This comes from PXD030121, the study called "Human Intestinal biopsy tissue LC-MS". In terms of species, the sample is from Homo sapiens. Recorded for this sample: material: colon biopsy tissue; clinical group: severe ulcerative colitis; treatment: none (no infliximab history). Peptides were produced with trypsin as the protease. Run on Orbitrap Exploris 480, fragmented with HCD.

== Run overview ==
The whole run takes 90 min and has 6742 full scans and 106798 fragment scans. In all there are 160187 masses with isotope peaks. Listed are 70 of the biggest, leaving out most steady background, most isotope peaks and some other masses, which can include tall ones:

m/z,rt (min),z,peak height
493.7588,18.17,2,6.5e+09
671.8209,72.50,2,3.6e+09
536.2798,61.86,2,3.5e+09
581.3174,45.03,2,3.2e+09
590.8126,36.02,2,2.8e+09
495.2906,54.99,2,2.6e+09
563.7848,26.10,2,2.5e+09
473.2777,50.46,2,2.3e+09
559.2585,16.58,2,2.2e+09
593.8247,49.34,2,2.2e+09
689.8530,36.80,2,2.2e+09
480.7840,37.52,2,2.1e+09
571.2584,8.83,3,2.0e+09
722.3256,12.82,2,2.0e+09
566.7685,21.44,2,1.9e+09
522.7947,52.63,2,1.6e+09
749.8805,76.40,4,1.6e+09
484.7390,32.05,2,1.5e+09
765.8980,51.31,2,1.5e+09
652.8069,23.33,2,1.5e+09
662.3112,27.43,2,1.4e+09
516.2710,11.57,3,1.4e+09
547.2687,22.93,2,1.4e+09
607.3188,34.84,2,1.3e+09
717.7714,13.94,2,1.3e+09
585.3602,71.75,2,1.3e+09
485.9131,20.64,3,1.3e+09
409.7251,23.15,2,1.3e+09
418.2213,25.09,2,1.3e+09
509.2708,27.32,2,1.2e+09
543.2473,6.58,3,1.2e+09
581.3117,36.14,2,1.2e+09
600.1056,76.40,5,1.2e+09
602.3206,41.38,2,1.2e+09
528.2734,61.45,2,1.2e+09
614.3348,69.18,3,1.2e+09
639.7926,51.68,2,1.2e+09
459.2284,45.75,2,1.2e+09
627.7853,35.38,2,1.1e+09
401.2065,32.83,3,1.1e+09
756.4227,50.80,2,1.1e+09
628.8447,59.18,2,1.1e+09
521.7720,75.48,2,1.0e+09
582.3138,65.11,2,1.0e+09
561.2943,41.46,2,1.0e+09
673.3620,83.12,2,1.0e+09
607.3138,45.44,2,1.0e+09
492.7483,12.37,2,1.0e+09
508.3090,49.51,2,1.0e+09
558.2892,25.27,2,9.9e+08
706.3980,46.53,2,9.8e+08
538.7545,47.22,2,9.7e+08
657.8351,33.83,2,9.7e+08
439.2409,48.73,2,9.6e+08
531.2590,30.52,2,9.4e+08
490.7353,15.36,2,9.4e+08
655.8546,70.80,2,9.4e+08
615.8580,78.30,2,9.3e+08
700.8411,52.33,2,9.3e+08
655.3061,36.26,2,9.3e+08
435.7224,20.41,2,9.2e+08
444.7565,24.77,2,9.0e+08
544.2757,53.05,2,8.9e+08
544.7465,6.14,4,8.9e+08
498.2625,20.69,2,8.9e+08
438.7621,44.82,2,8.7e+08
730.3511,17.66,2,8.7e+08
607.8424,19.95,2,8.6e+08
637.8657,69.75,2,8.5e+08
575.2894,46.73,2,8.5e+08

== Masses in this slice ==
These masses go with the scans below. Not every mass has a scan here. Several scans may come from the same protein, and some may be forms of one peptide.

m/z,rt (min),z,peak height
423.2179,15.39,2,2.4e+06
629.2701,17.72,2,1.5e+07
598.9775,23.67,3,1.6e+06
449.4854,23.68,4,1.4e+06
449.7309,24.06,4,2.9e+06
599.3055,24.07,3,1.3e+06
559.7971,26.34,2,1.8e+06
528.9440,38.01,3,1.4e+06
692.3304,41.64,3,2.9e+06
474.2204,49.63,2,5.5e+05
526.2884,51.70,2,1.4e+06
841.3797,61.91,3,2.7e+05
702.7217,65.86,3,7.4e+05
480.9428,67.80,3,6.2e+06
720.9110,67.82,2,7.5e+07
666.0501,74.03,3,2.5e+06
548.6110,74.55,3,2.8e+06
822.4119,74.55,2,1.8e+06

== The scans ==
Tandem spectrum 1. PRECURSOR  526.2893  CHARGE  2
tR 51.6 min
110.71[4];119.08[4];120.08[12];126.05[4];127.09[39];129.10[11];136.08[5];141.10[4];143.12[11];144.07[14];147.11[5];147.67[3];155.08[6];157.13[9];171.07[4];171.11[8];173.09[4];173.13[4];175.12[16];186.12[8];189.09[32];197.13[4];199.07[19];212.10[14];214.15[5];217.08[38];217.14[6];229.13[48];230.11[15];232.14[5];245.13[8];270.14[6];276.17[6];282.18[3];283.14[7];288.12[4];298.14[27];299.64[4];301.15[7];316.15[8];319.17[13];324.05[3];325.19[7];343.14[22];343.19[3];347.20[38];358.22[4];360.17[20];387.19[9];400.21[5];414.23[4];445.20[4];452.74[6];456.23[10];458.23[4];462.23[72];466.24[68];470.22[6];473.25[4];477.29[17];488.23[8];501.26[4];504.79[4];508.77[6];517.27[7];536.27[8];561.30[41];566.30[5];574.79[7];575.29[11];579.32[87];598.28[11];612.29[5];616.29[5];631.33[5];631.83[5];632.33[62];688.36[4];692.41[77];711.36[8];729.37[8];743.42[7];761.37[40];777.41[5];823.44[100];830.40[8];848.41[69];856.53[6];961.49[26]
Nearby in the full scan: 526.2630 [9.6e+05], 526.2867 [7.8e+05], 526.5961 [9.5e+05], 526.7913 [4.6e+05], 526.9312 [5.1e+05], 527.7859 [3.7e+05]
Plausible peptides:
1. GK[+43.0058]MLLFSGR (85%)
2. [+43.0058]-GKMLLFSGR (5%)
Source protein: Matrix metalloproteinase-9 (MMP9, P14780)
Annotated peaks under the best match:
120.08	F immonium
175.12	y(1)
212.10	b(2)-NH3
229.13	b(2)
232.14	y(2)
319.17	y(3)
343.14	b(3)-NH3
358.22	int. MLL
360.17	b(3)
456.23	b(4)-NH3
466.24	y(4)
473.25	b(4)
579.32	y(5)
692.41	y(6)
823.44	y(7)

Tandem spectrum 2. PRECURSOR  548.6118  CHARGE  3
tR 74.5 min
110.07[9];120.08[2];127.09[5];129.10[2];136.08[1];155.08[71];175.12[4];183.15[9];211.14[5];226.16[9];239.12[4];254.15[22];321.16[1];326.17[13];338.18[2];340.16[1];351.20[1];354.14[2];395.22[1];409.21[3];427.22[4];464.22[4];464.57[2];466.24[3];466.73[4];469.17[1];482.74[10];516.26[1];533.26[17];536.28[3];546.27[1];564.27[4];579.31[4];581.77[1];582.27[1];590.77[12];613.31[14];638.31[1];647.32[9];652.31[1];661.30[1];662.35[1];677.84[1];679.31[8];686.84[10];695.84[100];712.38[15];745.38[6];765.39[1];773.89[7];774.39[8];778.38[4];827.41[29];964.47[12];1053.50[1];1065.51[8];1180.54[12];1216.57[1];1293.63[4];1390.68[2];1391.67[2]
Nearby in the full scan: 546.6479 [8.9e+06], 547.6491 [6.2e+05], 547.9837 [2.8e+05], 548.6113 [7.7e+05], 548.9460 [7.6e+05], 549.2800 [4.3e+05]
Plausible peptides:
1. PGVPLDTHDVFQYR (99%)
Source protein: Matrix metalloproteinase-9 (MMP9, P14780)
Annotated peaks:
110.07	H immonium
120.08	F immonium
127.09	a(2)
136.08	Y immonium
155.08	b(2)
175.12	y(1)
183.15	int. PL-CO
211.14	int. PL
226.16	a(3)
239.12	int. TH
254.15	b(3)
321.16	y(2)-NH3
326.17	int. PLD
338.18	y(2)
351.20	b(4)
354.14	int. DTH
427.22	int. PLDT
466.24	y(3)
466.73	b(9) 2+
469.17	int. DTHD
482.74	y(7) 2+
516.26	b(10) 2+
533.26	y(8) 2+
579.31	b(6)
581.77	y(9)-H2O 2+
582.27	y(9)-H2O 2+ isotope
590.77	y(9) 2+
613.31	y(4)
638.31	y(10)-H2O 2+
647.32	y(10) 2+
662.35	b(7)-H2O
679.31	int. PLDTHD
686.84	y(11)-H2O 2+
695.84	y(11) 2+
712.38	y(5)
745.38	y(12) 2+
773.89	y(13) 2+
774.39	y(13) 2+ isotope
827.41	y(6)
964.47	y(7)
1065.51	y(8)
1180.54	y(9)
1293.63	y(10)
1390.68	y(11)

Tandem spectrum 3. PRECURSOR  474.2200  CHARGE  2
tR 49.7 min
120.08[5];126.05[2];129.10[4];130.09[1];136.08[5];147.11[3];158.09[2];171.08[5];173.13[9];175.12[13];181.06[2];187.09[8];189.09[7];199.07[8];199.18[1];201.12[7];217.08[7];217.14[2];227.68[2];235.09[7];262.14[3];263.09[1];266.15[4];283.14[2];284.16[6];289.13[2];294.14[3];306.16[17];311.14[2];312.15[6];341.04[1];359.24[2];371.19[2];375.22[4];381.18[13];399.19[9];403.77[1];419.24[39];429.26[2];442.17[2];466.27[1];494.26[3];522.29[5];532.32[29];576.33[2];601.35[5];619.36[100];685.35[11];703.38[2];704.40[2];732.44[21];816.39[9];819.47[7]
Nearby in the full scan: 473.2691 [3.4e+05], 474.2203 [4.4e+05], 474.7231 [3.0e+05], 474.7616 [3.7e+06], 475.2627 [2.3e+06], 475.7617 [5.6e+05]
Plausible peptides:
1. MMYFLDK (90%)
Source protein: N-alpha-acetyltransferase 16, NatA auxiliary subunit (NAA16, Q6N069)
Annotated peaks:
120.08	F immonium
129.10	y(1)-H2O
130.09	y(1)-NH3
136.08	Y immonium
147.11	y(1)
235.09	a(2)
262.14	y(2)
263.09	b(2)
375.22	y(3)
522.29	y(4)
685.35	y(5)
816.39	y(6)
Likely interfering peptide: ESISLLMR (2+, m/z 474.76): y(1) 175.12, b(2) 217.08, y(2) 306.16, y(3) 419.24, y(4) 532.32, y(5) 619.36, y(6) 732.44, y(7) 819.47

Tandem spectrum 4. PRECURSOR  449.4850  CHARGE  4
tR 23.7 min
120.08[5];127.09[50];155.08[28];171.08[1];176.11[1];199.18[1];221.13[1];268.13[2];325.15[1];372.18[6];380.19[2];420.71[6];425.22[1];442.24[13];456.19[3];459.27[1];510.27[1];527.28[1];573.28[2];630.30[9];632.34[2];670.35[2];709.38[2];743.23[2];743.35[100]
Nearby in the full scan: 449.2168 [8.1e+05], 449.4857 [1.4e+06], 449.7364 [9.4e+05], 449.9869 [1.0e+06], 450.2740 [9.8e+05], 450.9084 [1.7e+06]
Plausible peptides:
1. FTEGPPLHKDDVNGIR (90%)
Source protein: Matrix metalloproteinase-9 (MMP9, P14780)
Annotated peaks:
120.08	F immonium
221.13	a(2)
442.24	y(4)-NH3
459.27	y(4)
527.28	y(9) 2+
632.34	y(11) 2+
709.38	y(13) 2+

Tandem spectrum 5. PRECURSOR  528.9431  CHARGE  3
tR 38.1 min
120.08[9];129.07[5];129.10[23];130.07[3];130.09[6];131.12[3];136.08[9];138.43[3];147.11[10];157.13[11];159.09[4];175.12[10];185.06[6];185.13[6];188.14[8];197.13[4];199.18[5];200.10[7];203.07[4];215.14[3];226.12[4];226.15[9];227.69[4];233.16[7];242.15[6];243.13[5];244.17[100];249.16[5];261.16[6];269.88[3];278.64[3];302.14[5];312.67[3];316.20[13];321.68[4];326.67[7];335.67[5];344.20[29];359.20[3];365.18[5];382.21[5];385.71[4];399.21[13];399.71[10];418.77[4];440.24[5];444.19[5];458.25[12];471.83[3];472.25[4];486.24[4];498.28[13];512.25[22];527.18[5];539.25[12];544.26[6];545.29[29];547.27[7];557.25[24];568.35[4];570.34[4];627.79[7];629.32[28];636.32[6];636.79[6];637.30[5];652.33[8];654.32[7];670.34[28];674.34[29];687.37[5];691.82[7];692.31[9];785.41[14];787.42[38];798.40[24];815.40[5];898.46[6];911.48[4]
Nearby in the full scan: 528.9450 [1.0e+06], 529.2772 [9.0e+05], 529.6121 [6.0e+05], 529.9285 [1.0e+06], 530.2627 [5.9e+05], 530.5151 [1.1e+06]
Plausible peptides:
1. DDKPTLQLESVDPK (99%)
Source protein: Interleukin-1 beta (IL1B, P01584)
Annotated peaks:
129.10	y(1)-H2O
130.09	y(1)-NH3
147.11	y(1)
197.13	int. TL-H2O
203.07	a(2)
215.14	int. TL
226.15	y(2)-H2O
242.15	int. LQ
243.13	int. LE
244.17	y(2)
302.14	int. SVD
326.67	b(6)-H2O 2+
335.67	b(6) 2+
359.20	y(3)
385.71	y(7)-NH3 2+
399.71	b(7) 2+
440.24	y(4)-H2O
458.25	y(8) 2+
512.25	b(9)-NH3 2+
539.25	b(5)-H2O
545.29	y(5)
557.25	b(5)
652.33	b(6)-H2O
670.34	b(6)
674.34	y(6)
787.42	y(7)
798.40	b(7)
898.46	y(8)-NH3
911.48	b(8)

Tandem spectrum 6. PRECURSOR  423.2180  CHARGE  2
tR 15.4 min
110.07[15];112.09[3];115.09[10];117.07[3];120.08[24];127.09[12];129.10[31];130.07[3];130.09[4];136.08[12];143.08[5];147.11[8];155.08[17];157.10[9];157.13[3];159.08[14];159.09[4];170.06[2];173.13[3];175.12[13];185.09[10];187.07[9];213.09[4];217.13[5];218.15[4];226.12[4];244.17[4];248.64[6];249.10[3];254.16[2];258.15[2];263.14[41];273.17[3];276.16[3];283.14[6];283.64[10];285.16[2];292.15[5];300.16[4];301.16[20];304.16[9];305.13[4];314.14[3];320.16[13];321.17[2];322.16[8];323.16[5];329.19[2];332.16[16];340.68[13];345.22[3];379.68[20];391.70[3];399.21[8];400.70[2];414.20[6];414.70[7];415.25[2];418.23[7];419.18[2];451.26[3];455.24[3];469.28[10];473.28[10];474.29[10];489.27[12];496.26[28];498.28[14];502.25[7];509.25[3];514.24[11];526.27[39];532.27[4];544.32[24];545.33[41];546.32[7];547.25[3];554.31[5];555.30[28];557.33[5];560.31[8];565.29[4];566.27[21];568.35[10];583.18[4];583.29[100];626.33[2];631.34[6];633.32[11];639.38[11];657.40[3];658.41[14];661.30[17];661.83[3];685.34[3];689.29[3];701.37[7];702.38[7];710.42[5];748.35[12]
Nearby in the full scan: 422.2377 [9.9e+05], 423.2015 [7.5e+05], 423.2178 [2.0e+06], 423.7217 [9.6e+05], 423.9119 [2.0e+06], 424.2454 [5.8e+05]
Plausible peptides:
1. GSRPQGPF (95%)
Source protein: Matrix metalloproteinase-9 (MMP9, P14780)
Annotated peaks:
112.09	R-NH3 immonium
117.07	a(2)
120.08	F immonium
263.14	y(2)
273.17	a(3)
283.14	b(6)-H2O 2+
283.64	b(6)-NH3 2+
292.15	b(6) 2+
301.16	b(3)
320.16	y(3)
332.16	b(7)-NH3 2+
340.68	b(7) 2+
498.28	a(5)
509.25	b(5)-NH3
526.27	b(5)
555.30	a(6)
566.27	b(6)-NH3
583.29	b(6)
701.37	y(6)

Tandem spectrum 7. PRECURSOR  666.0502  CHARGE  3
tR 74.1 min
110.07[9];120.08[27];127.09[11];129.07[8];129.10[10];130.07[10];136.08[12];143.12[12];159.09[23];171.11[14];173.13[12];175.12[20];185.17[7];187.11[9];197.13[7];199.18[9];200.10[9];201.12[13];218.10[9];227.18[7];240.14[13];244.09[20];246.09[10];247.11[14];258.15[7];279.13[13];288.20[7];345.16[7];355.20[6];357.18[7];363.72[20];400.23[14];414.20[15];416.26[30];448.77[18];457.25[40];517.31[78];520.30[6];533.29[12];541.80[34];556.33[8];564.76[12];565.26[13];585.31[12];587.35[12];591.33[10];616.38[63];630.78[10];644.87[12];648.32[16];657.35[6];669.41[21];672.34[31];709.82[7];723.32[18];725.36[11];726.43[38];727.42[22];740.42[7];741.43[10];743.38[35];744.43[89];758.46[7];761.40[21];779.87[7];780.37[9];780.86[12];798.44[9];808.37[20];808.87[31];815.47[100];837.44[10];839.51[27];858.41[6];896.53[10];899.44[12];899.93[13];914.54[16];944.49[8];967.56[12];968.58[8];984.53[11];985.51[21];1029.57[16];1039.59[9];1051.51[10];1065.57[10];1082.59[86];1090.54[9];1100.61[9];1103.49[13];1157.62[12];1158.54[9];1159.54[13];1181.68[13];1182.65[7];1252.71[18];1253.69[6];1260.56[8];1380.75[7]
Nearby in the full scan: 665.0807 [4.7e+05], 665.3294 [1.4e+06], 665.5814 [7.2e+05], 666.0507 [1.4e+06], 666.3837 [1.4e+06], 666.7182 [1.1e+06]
Plausible peptides:
1. RLDK[+43.0058]LGLGADVAQVTGALR (90%)
Source protein: Matrix metalloproteinase-9 (MMP9, P14780)
Annotated peaks:
127.09	b(2)-NH3 2+
129.07	int. GA
143.12	int. LG-CO
171.11	int. LG
173.13	int. VT-CO
175.12	y(1)
200.10	int. AQ
201.12	int. VT
240.14	int. VTG-H2O
244.09	int. GAD
258.15	int. VTG
288.20	y(2)
355.20	b(6)-NH3 2+
357.18	int. LGAD
363.72	b(6) 2+
414.20	int. DVAQ
416.26	y(4)
448.77	b(8) 2+
517.31	y(5)
533.29	b(10)-NH3 2+
541.80	b(10) 2+
556.33	b(4)
591.33	b(11) 2+
616.38	y(6)
669.41	b(5)
726.43	b(6)
727.42	y(7)-NH3
740.42	b(14) 2+
744.43	y(7)
798.44	y(8)-NH3
815.47	y(8)
839.51	b(7)
896.53	b(8)
914.54	y(9)
967.56	b(9)
1029.57	y(10)
1065.57	b(10)-NH3
1082.59	b(10)
1100.61	y(11)
1157.62	y(12)
1181.68	b(11)
1252.71	b(12)
1253.69	y(13)-NH3
1380.75	b(13)

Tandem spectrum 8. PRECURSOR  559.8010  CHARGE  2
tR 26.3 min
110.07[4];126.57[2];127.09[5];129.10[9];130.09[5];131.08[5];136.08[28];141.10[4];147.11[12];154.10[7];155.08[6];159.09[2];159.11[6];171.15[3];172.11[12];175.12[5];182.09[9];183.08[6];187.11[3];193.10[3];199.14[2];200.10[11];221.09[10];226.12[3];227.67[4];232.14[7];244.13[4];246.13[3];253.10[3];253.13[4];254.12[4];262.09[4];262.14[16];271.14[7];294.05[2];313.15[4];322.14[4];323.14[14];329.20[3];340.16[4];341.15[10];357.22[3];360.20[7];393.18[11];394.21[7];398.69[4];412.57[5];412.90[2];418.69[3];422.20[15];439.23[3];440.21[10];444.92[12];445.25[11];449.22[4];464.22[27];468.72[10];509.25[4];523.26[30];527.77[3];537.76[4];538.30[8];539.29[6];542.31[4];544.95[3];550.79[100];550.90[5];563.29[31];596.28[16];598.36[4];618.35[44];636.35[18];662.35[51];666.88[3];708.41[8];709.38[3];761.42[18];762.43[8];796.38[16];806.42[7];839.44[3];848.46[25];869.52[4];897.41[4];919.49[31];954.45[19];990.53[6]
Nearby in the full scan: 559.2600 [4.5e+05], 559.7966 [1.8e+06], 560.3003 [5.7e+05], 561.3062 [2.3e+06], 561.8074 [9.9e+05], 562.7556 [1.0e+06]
Plausible peptides:
1. QAASVVVAMDK (99%)
Source protein: Interleukin-1 beta (IL1B, P01584)
Annotated peaks:
129.10	y(1)-H2O
130.09	y(1)-NH3
147.11	y(1)
159.11	int. SV-CO
171.15	int. VV-CO
172.11	a(2)
182.09	b(2)-H2O
183.08	b(2)-NH3
187.11	int. SV
199.14	int. VV
200.10	b(2)
244.13	y(2)-H2O
253.13	b(3)-H2O
254.12	b(3)-NH3
262.14	y(2)
271.14	b(3)
340.16	b(4)-H2O
341.15	b(4)-NH3
357.22	int. ASVV
393.18	y(3)
439.23	b(5)-H2O
440.21	b(5)-NH3
464.22	y(4)
538.30	b(6)-H2O
539.29	b(6)-NH3
550.79	prec-H2O 2+
563.29	y(5)
662.35	y(6)
708.41	b(8)-H2O
709.38	b(8)-NH3
761.42	y(7)
839.44	b(9)-H2O
848.46	y(8)
919.49	y(9)
990.53	y(10)
Likely interfering peptide: YGTC[+57.0215]IYQGR (2+, m/z 559.26): y(1) 175.12, b(2) 221.09, y(2) 232.14, y(3) 360.20, y(4) 523.26, y(5) 636.35, y(6) 796.38, y(8) 954.45

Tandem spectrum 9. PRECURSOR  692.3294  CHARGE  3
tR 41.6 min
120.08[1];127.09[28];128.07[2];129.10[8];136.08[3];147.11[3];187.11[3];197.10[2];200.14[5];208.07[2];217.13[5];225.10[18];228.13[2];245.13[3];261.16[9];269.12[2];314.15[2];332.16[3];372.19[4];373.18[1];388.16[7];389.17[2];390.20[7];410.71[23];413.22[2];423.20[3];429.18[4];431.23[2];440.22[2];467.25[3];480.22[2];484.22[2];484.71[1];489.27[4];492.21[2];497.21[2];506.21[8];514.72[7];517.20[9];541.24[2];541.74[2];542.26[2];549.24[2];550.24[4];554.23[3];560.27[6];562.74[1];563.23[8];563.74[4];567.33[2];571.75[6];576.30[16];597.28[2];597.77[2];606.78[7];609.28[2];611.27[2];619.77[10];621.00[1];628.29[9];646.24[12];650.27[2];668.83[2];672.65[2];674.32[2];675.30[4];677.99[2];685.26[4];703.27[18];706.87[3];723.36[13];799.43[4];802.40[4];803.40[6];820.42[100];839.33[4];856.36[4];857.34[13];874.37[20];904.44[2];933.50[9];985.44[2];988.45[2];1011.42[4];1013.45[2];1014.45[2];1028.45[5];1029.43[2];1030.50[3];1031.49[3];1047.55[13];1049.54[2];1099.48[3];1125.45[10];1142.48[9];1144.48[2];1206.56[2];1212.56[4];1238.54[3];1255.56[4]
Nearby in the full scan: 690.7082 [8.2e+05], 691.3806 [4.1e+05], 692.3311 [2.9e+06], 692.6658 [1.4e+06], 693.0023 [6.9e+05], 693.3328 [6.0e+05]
Plausible peptides:
1. SHYEEGPGK[+43.0058]NLPFSVENK (90%)
Source protein: Cytochrome c oxidase subunit 7C, mitochondrial (COX7C, P15954)
Annotated peaks:
120.08	F immonium
129.10	y(1)-H2O
136.08	Y immonium
147.11	y(1)
187.11	int. SV
197.10	a(2)
200.14	int. NL-CO
217.13	int. PF-CO
225.10	b(2)
228.13	int. NL
245.13	int. PF
261.16	y(2)
314.15	int. PFS-H2O
332.16	int. PFS
372.19	y(3)-H2O
388.16	b(3)
390.20	y(3)
410.71	y(7) 2+
429.18	b(8) 2+
440.22	int. PGK[+43.0058]N
467.25	y(8) 2+
489.27	y(4)
506.21	b(9)-NH3 2+
514.72	b(9) 2+
517.20	b(4)
560.27	int. PFSVE
562.74	b(10)-H2O 2+
563.23	b(10)-NH3 2+
571.75	b(10) 2+
576.30	y(5)
619.77	b(11)-NH3 2+
628.29	b(11) 2+
646.24	b(5)
674.32	int. PFSVEN
685.26	b(6)-H2O
703.27	b(6)
723.36	y(6)
802.40	y(7)-H2O
803.40	y(7)-NH3
820.42	y(7)
839.33	b(8)-H2O
857.34	b(8)
933.50	y(8)
1011.42	b(9)-NH3
1028.45	b(9)
1047.55	y(9)
1125.45	b(10)-NH3
1142.48	b(10)
1238.54	b(11)-NH3
1255.56	b(11)

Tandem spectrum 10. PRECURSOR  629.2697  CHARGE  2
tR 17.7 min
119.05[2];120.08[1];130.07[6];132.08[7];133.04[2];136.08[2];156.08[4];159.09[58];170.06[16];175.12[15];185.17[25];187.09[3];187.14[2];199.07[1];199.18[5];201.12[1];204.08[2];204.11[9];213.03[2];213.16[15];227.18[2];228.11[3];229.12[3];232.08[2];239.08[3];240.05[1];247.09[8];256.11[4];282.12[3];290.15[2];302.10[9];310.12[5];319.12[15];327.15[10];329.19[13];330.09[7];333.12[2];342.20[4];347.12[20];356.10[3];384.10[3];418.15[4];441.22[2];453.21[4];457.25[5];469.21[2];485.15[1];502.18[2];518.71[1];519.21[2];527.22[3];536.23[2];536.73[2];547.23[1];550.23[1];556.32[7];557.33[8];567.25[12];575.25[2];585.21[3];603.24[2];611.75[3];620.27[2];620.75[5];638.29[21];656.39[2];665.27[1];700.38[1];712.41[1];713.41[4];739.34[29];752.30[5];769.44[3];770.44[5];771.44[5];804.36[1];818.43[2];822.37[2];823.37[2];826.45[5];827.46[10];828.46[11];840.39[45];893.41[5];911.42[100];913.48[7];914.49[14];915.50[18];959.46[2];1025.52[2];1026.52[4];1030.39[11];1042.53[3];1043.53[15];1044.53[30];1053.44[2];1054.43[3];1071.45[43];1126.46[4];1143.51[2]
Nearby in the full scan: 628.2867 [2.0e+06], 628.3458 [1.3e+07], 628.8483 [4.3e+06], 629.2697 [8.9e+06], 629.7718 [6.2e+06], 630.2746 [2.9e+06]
Plausible peptides:
1. WC[+57.0215]ATTANYDR (99%)
Source protein: Matrix metalloproteinase-9 (MMP9, P14780)
Annotated peaks:
133.04	C(cam) immonium
136.08	Y immonium
159.09	W immonium
175.12	y(1)
204.08	int. C[+57.0215]A-CO
232.08	int. C[+57.0215]A
290.15	y(2)
319.12	a(2)
333.12	int. C[+57.0215]AT
347.12	b(2)
418.15	b(3)
453.21	y(3)
519.21	b(4)
527.22	y(9)-H2O 2+
536.23	y(9) 2+
536.73	y(9) 2+ isotope
550.23	y(4)-NH3
567.25	y(4)
620.75	prec-NH3 2+
638.29	y(5)
739.34	y(6)
823.37	y(7)-NH3
840.39	y(7)
893.41	y(8)-H2O
911.42	y(8)
1053.44	y(9)-H2O
1054.43	y(9)-NH3
1071.45	y(9)

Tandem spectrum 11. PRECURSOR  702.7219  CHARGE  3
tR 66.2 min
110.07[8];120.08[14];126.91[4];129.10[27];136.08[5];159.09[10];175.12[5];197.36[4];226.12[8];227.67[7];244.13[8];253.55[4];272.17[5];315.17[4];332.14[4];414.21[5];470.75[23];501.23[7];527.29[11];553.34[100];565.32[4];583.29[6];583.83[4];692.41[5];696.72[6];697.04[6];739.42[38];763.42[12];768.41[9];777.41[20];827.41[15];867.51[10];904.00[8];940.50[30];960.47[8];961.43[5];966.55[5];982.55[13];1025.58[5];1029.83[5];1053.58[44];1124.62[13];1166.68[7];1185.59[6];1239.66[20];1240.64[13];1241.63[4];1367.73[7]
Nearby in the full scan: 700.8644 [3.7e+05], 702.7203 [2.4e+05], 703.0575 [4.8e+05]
Plausible peptides:
1. GSRPQGPFLIADKWPALPR (99%)
Source protein: Matrix metalloproteinase-9 (MMP9, P14780)
Annotated peaks:
120.08	F immonium
159.09	W immonium
175.12	y(1)
226.12	int. PQ
244.13	int. DK
272.17	y(2)
315.17	int. ADK
414.21	b(8) 2+
470.75	b(9) 2+
527.29	b(10) 2+
553.34	y(5)
583.29	b(6)
583.83	y(10) 2+
696.72	prec-H2O 3+
697.04	prec-NH3 3+
739.42	y(6)
768.41	b(14)-H2O 2+
777.41	b(14) 2+
827.41	b(8)
867.51	y(7)
940.50	b(9)
982.55	y(8)
1025.58	a(10)
1053.58	b(10)
1124.62	b(11)
1166.68	y(10)
1239.66	b(12)
1367.73	b(13)

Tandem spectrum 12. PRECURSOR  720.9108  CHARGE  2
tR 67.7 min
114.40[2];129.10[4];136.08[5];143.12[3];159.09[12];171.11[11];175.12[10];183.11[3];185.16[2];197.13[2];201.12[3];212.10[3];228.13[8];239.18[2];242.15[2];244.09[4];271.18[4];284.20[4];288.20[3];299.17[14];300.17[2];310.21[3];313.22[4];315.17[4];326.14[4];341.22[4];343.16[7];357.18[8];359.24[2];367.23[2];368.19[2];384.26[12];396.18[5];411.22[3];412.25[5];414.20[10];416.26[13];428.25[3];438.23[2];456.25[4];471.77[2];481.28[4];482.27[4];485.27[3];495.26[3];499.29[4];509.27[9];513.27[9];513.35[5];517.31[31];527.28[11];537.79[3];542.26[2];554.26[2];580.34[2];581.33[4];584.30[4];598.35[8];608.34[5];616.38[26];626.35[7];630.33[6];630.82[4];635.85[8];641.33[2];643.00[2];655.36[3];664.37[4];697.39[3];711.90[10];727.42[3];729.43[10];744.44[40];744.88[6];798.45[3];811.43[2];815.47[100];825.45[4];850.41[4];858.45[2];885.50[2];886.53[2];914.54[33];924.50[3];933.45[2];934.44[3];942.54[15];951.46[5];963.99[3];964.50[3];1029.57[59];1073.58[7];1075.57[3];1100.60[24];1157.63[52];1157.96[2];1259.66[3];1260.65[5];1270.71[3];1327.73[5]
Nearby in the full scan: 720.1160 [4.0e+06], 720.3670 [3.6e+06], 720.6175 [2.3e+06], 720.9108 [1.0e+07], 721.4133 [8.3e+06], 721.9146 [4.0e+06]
Relative to scan 7, the neutral mass is about 555.32 Da lighter. The peaks in common include scan 7's y(5), y(6), y(7), y(8), y(9), y(10), y(11) and y(12). Shifted by that mass: scan 7's b(6) to 171.11 (b(2) here), b(7) to 284.20 (b(3) here), b(8) to 341.22 (b(4) here), b(10) to 527.28 (b(6) here), b(11) to 626.35 (b(7) here).
Plausible peptides:
1. LGLGADVAQVTGALR (99%)
Source protein: Matrix metalloproteinase-9 (MMP9, P14780)
Annotated peaks:
143.12	a(2)
171.11	b(2)
175.12	y(1)
183.11	int. VT-H2O
201.12	int. VT
228.13	int. QV
242.15	int. LGA
244.09	int. GAD
271.18	y(2)-NH3
284.20	b(3)
288.20	y(2)
299.17	int. VAQ
313.22	a(4)
341.22	b(4)
343.16	int. GADV
357.18	int. LGAD
359.24	y(3)
384.26	a(5)
412.25	b(5)
414.20	int. DVAQ
416.26	y(4)
509.27	b(6)-H2O
517.31	y(5)
527.28	b(6)
598.35	a(7)
608.34	b(7)-H2O
616.38	y(6)
626.35	b(7)
635.85	y(13) 2+
664.37	y(14) 2+
697.39	b(8)
711.90	prec-H2O 2+
744.44	y(7)
798.45	y(8)-NH3
815.47	y(8)
825.45	b(9)
914.54	y(9)
1029.57	y(10)
1100.60	y(11)
1157.63	y(12)
1270.71	y(13)
1327.73	y(14)
Likely interfering peptide: KLMEQYGTPNNIDIWMGGVSEPLKR (4+, m/z 719.87): y(4) 513.35, b(5) 630.33, y(6) 729.43, b(7) 850.41, y(9) 942.54, b(8) 951.46, y(11) 1259.66

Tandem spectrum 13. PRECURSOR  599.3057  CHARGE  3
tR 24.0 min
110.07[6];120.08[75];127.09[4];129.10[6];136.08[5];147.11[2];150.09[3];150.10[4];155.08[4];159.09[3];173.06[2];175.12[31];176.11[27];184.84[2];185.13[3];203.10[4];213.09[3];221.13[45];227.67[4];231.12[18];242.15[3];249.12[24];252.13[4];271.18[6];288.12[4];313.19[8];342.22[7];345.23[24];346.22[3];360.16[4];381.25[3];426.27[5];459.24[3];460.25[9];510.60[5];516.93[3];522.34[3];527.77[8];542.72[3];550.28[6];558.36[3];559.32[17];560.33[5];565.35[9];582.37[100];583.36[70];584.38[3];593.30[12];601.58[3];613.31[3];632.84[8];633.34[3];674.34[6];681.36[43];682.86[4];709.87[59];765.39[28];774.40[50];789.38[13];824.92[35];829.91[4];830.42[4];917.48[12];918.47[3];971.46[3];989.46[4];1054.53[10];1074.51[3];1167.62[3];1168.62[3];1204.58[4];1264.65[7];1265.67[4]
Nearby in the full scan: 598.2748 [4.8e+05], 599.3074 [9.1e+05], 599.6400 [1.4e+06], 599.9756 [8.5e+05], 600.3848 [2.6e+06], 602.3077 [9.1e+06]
Relative to scan 4, the neutral mass is about 0.98 Da heavier. Shifted by that mass, divided by the ion's charge: scan 4's y(4) to 460.25, y(9) 2+ to 527.77, y(11) 2+ to 632.84, y(13) 2+ to 709.87.
Plausible peptides:
1. FTEGPPLHKDDVN[+0.9840]GIR (99%)
Source protein: Matrix metalloproteinase-9 (MMP9, P14780)
Annotated peaks:
110.07	H immonium
120.08	F immonium
127.09	int. GP-CO
155.08	int. GP
175.12	y(1)
221.13	a(2)
231.12	b(2)-H2O
249.12	b(2)
252.13	int. GPP
271.18	y(2)-NH3
288.12	int. TEG
345.23	y(3)
360.16	b(3)-H2O
459.24	y(8) 2+
460.25	y(4)
527.77	y(9) 2+
550.28	y(15) 3+
559.32	y(5)
593.30	prec-H2O 3+
632.84	y(11) 2+
674.34	y(6)
681.36	y(12) 2+
709.87	y(13) 2+
765.39	y(14)-H2O 2+
774.40	y(14) 2+
789.38	y(7)
824.92	y(15) 2+
917.48	y(8)
1054.53	y(9)
1167.62	y(10)
1168.62	y(10) isotope
1264.65	y(11)

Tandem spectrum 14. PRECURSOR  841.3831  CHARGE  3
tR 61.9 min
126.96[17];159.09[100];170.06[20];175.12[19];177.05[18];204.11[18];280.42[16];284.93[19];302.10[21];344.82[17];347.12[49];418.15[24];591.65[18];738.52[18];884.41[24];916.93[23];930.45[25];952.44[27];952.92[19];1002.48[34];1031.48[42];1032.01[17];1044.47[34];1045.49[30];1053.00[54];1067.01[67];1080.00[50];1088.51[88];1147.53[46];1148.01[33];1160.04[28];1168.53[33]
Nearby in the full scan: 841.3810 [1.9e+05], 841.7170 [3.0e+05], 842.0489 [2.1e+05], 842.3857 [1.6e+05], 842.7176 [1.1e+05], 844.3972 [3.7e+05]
Plausible peptides: none found

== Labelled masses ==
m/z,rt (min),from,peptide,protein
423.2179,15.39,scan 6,GSRPQGPF,MMP9
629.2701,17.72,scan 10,WC[+57.0215]ATTANYDR,MMP9
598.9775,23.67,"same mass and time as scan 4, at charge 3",FTEGPPLHKDDVNGIR,MMP9
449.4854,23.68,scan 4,FTEGPPLHKDDVNGIR,MMP9
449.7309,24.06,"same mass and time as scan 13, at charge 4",FTEGPPLHKDDVN[+0.9840]GIR,MMP9
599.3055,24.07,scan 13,FTEGPPLHKDDVN[+0.9840]GIR,MMP9
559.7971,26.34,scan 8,QAASVVVAMDK,IL1B
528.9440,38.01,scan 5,DDKPTLQLESVDPK,IL1B
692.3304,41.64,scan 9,SHYEEGPGK[+43.0058]NLPFSVENK,COX7C
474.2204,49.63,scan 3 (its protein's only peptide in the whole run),MMYFLDK,NAA16 (rests on one peptide)
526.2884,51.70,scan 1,GK[+43.0058]MLLFSGR (site uncertain),MMP9
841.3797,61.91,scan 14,no label,-
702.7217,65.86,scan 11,GSRPQGPFLIADKWPALPR,MMP9
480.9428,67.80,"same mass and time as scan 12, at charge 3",LGLGADVAQVTGALR,MMP9
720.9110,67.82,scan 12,LGLGADVAQVTGALR,MMP9
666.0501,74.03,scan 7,RLDK[+43.0058]LGLGADVAQVTGALR,MMP9
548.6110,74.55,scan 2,PGVPLDTHDVFQYR,MMP9
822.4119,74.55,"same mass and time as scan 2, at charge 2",PGVPLDTHDVFQYR,MMP9

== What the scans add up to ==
- Scans 1, 2, 4, 6, 7, 10, 11, 12 and 13: 8 peptides of Matrix metalloproteinase-9 (MMP9, P14780). These scans cover residues 313-322, 425-440, 547-565, 600-618, 622-630 and 655-668 of its 707 residues.
- Scans 5 and 8: 2 peptides of Interleukin-1 beta (IL1B, P01584). These scans cover residues 63-73 and 191-204 of its 269 residues.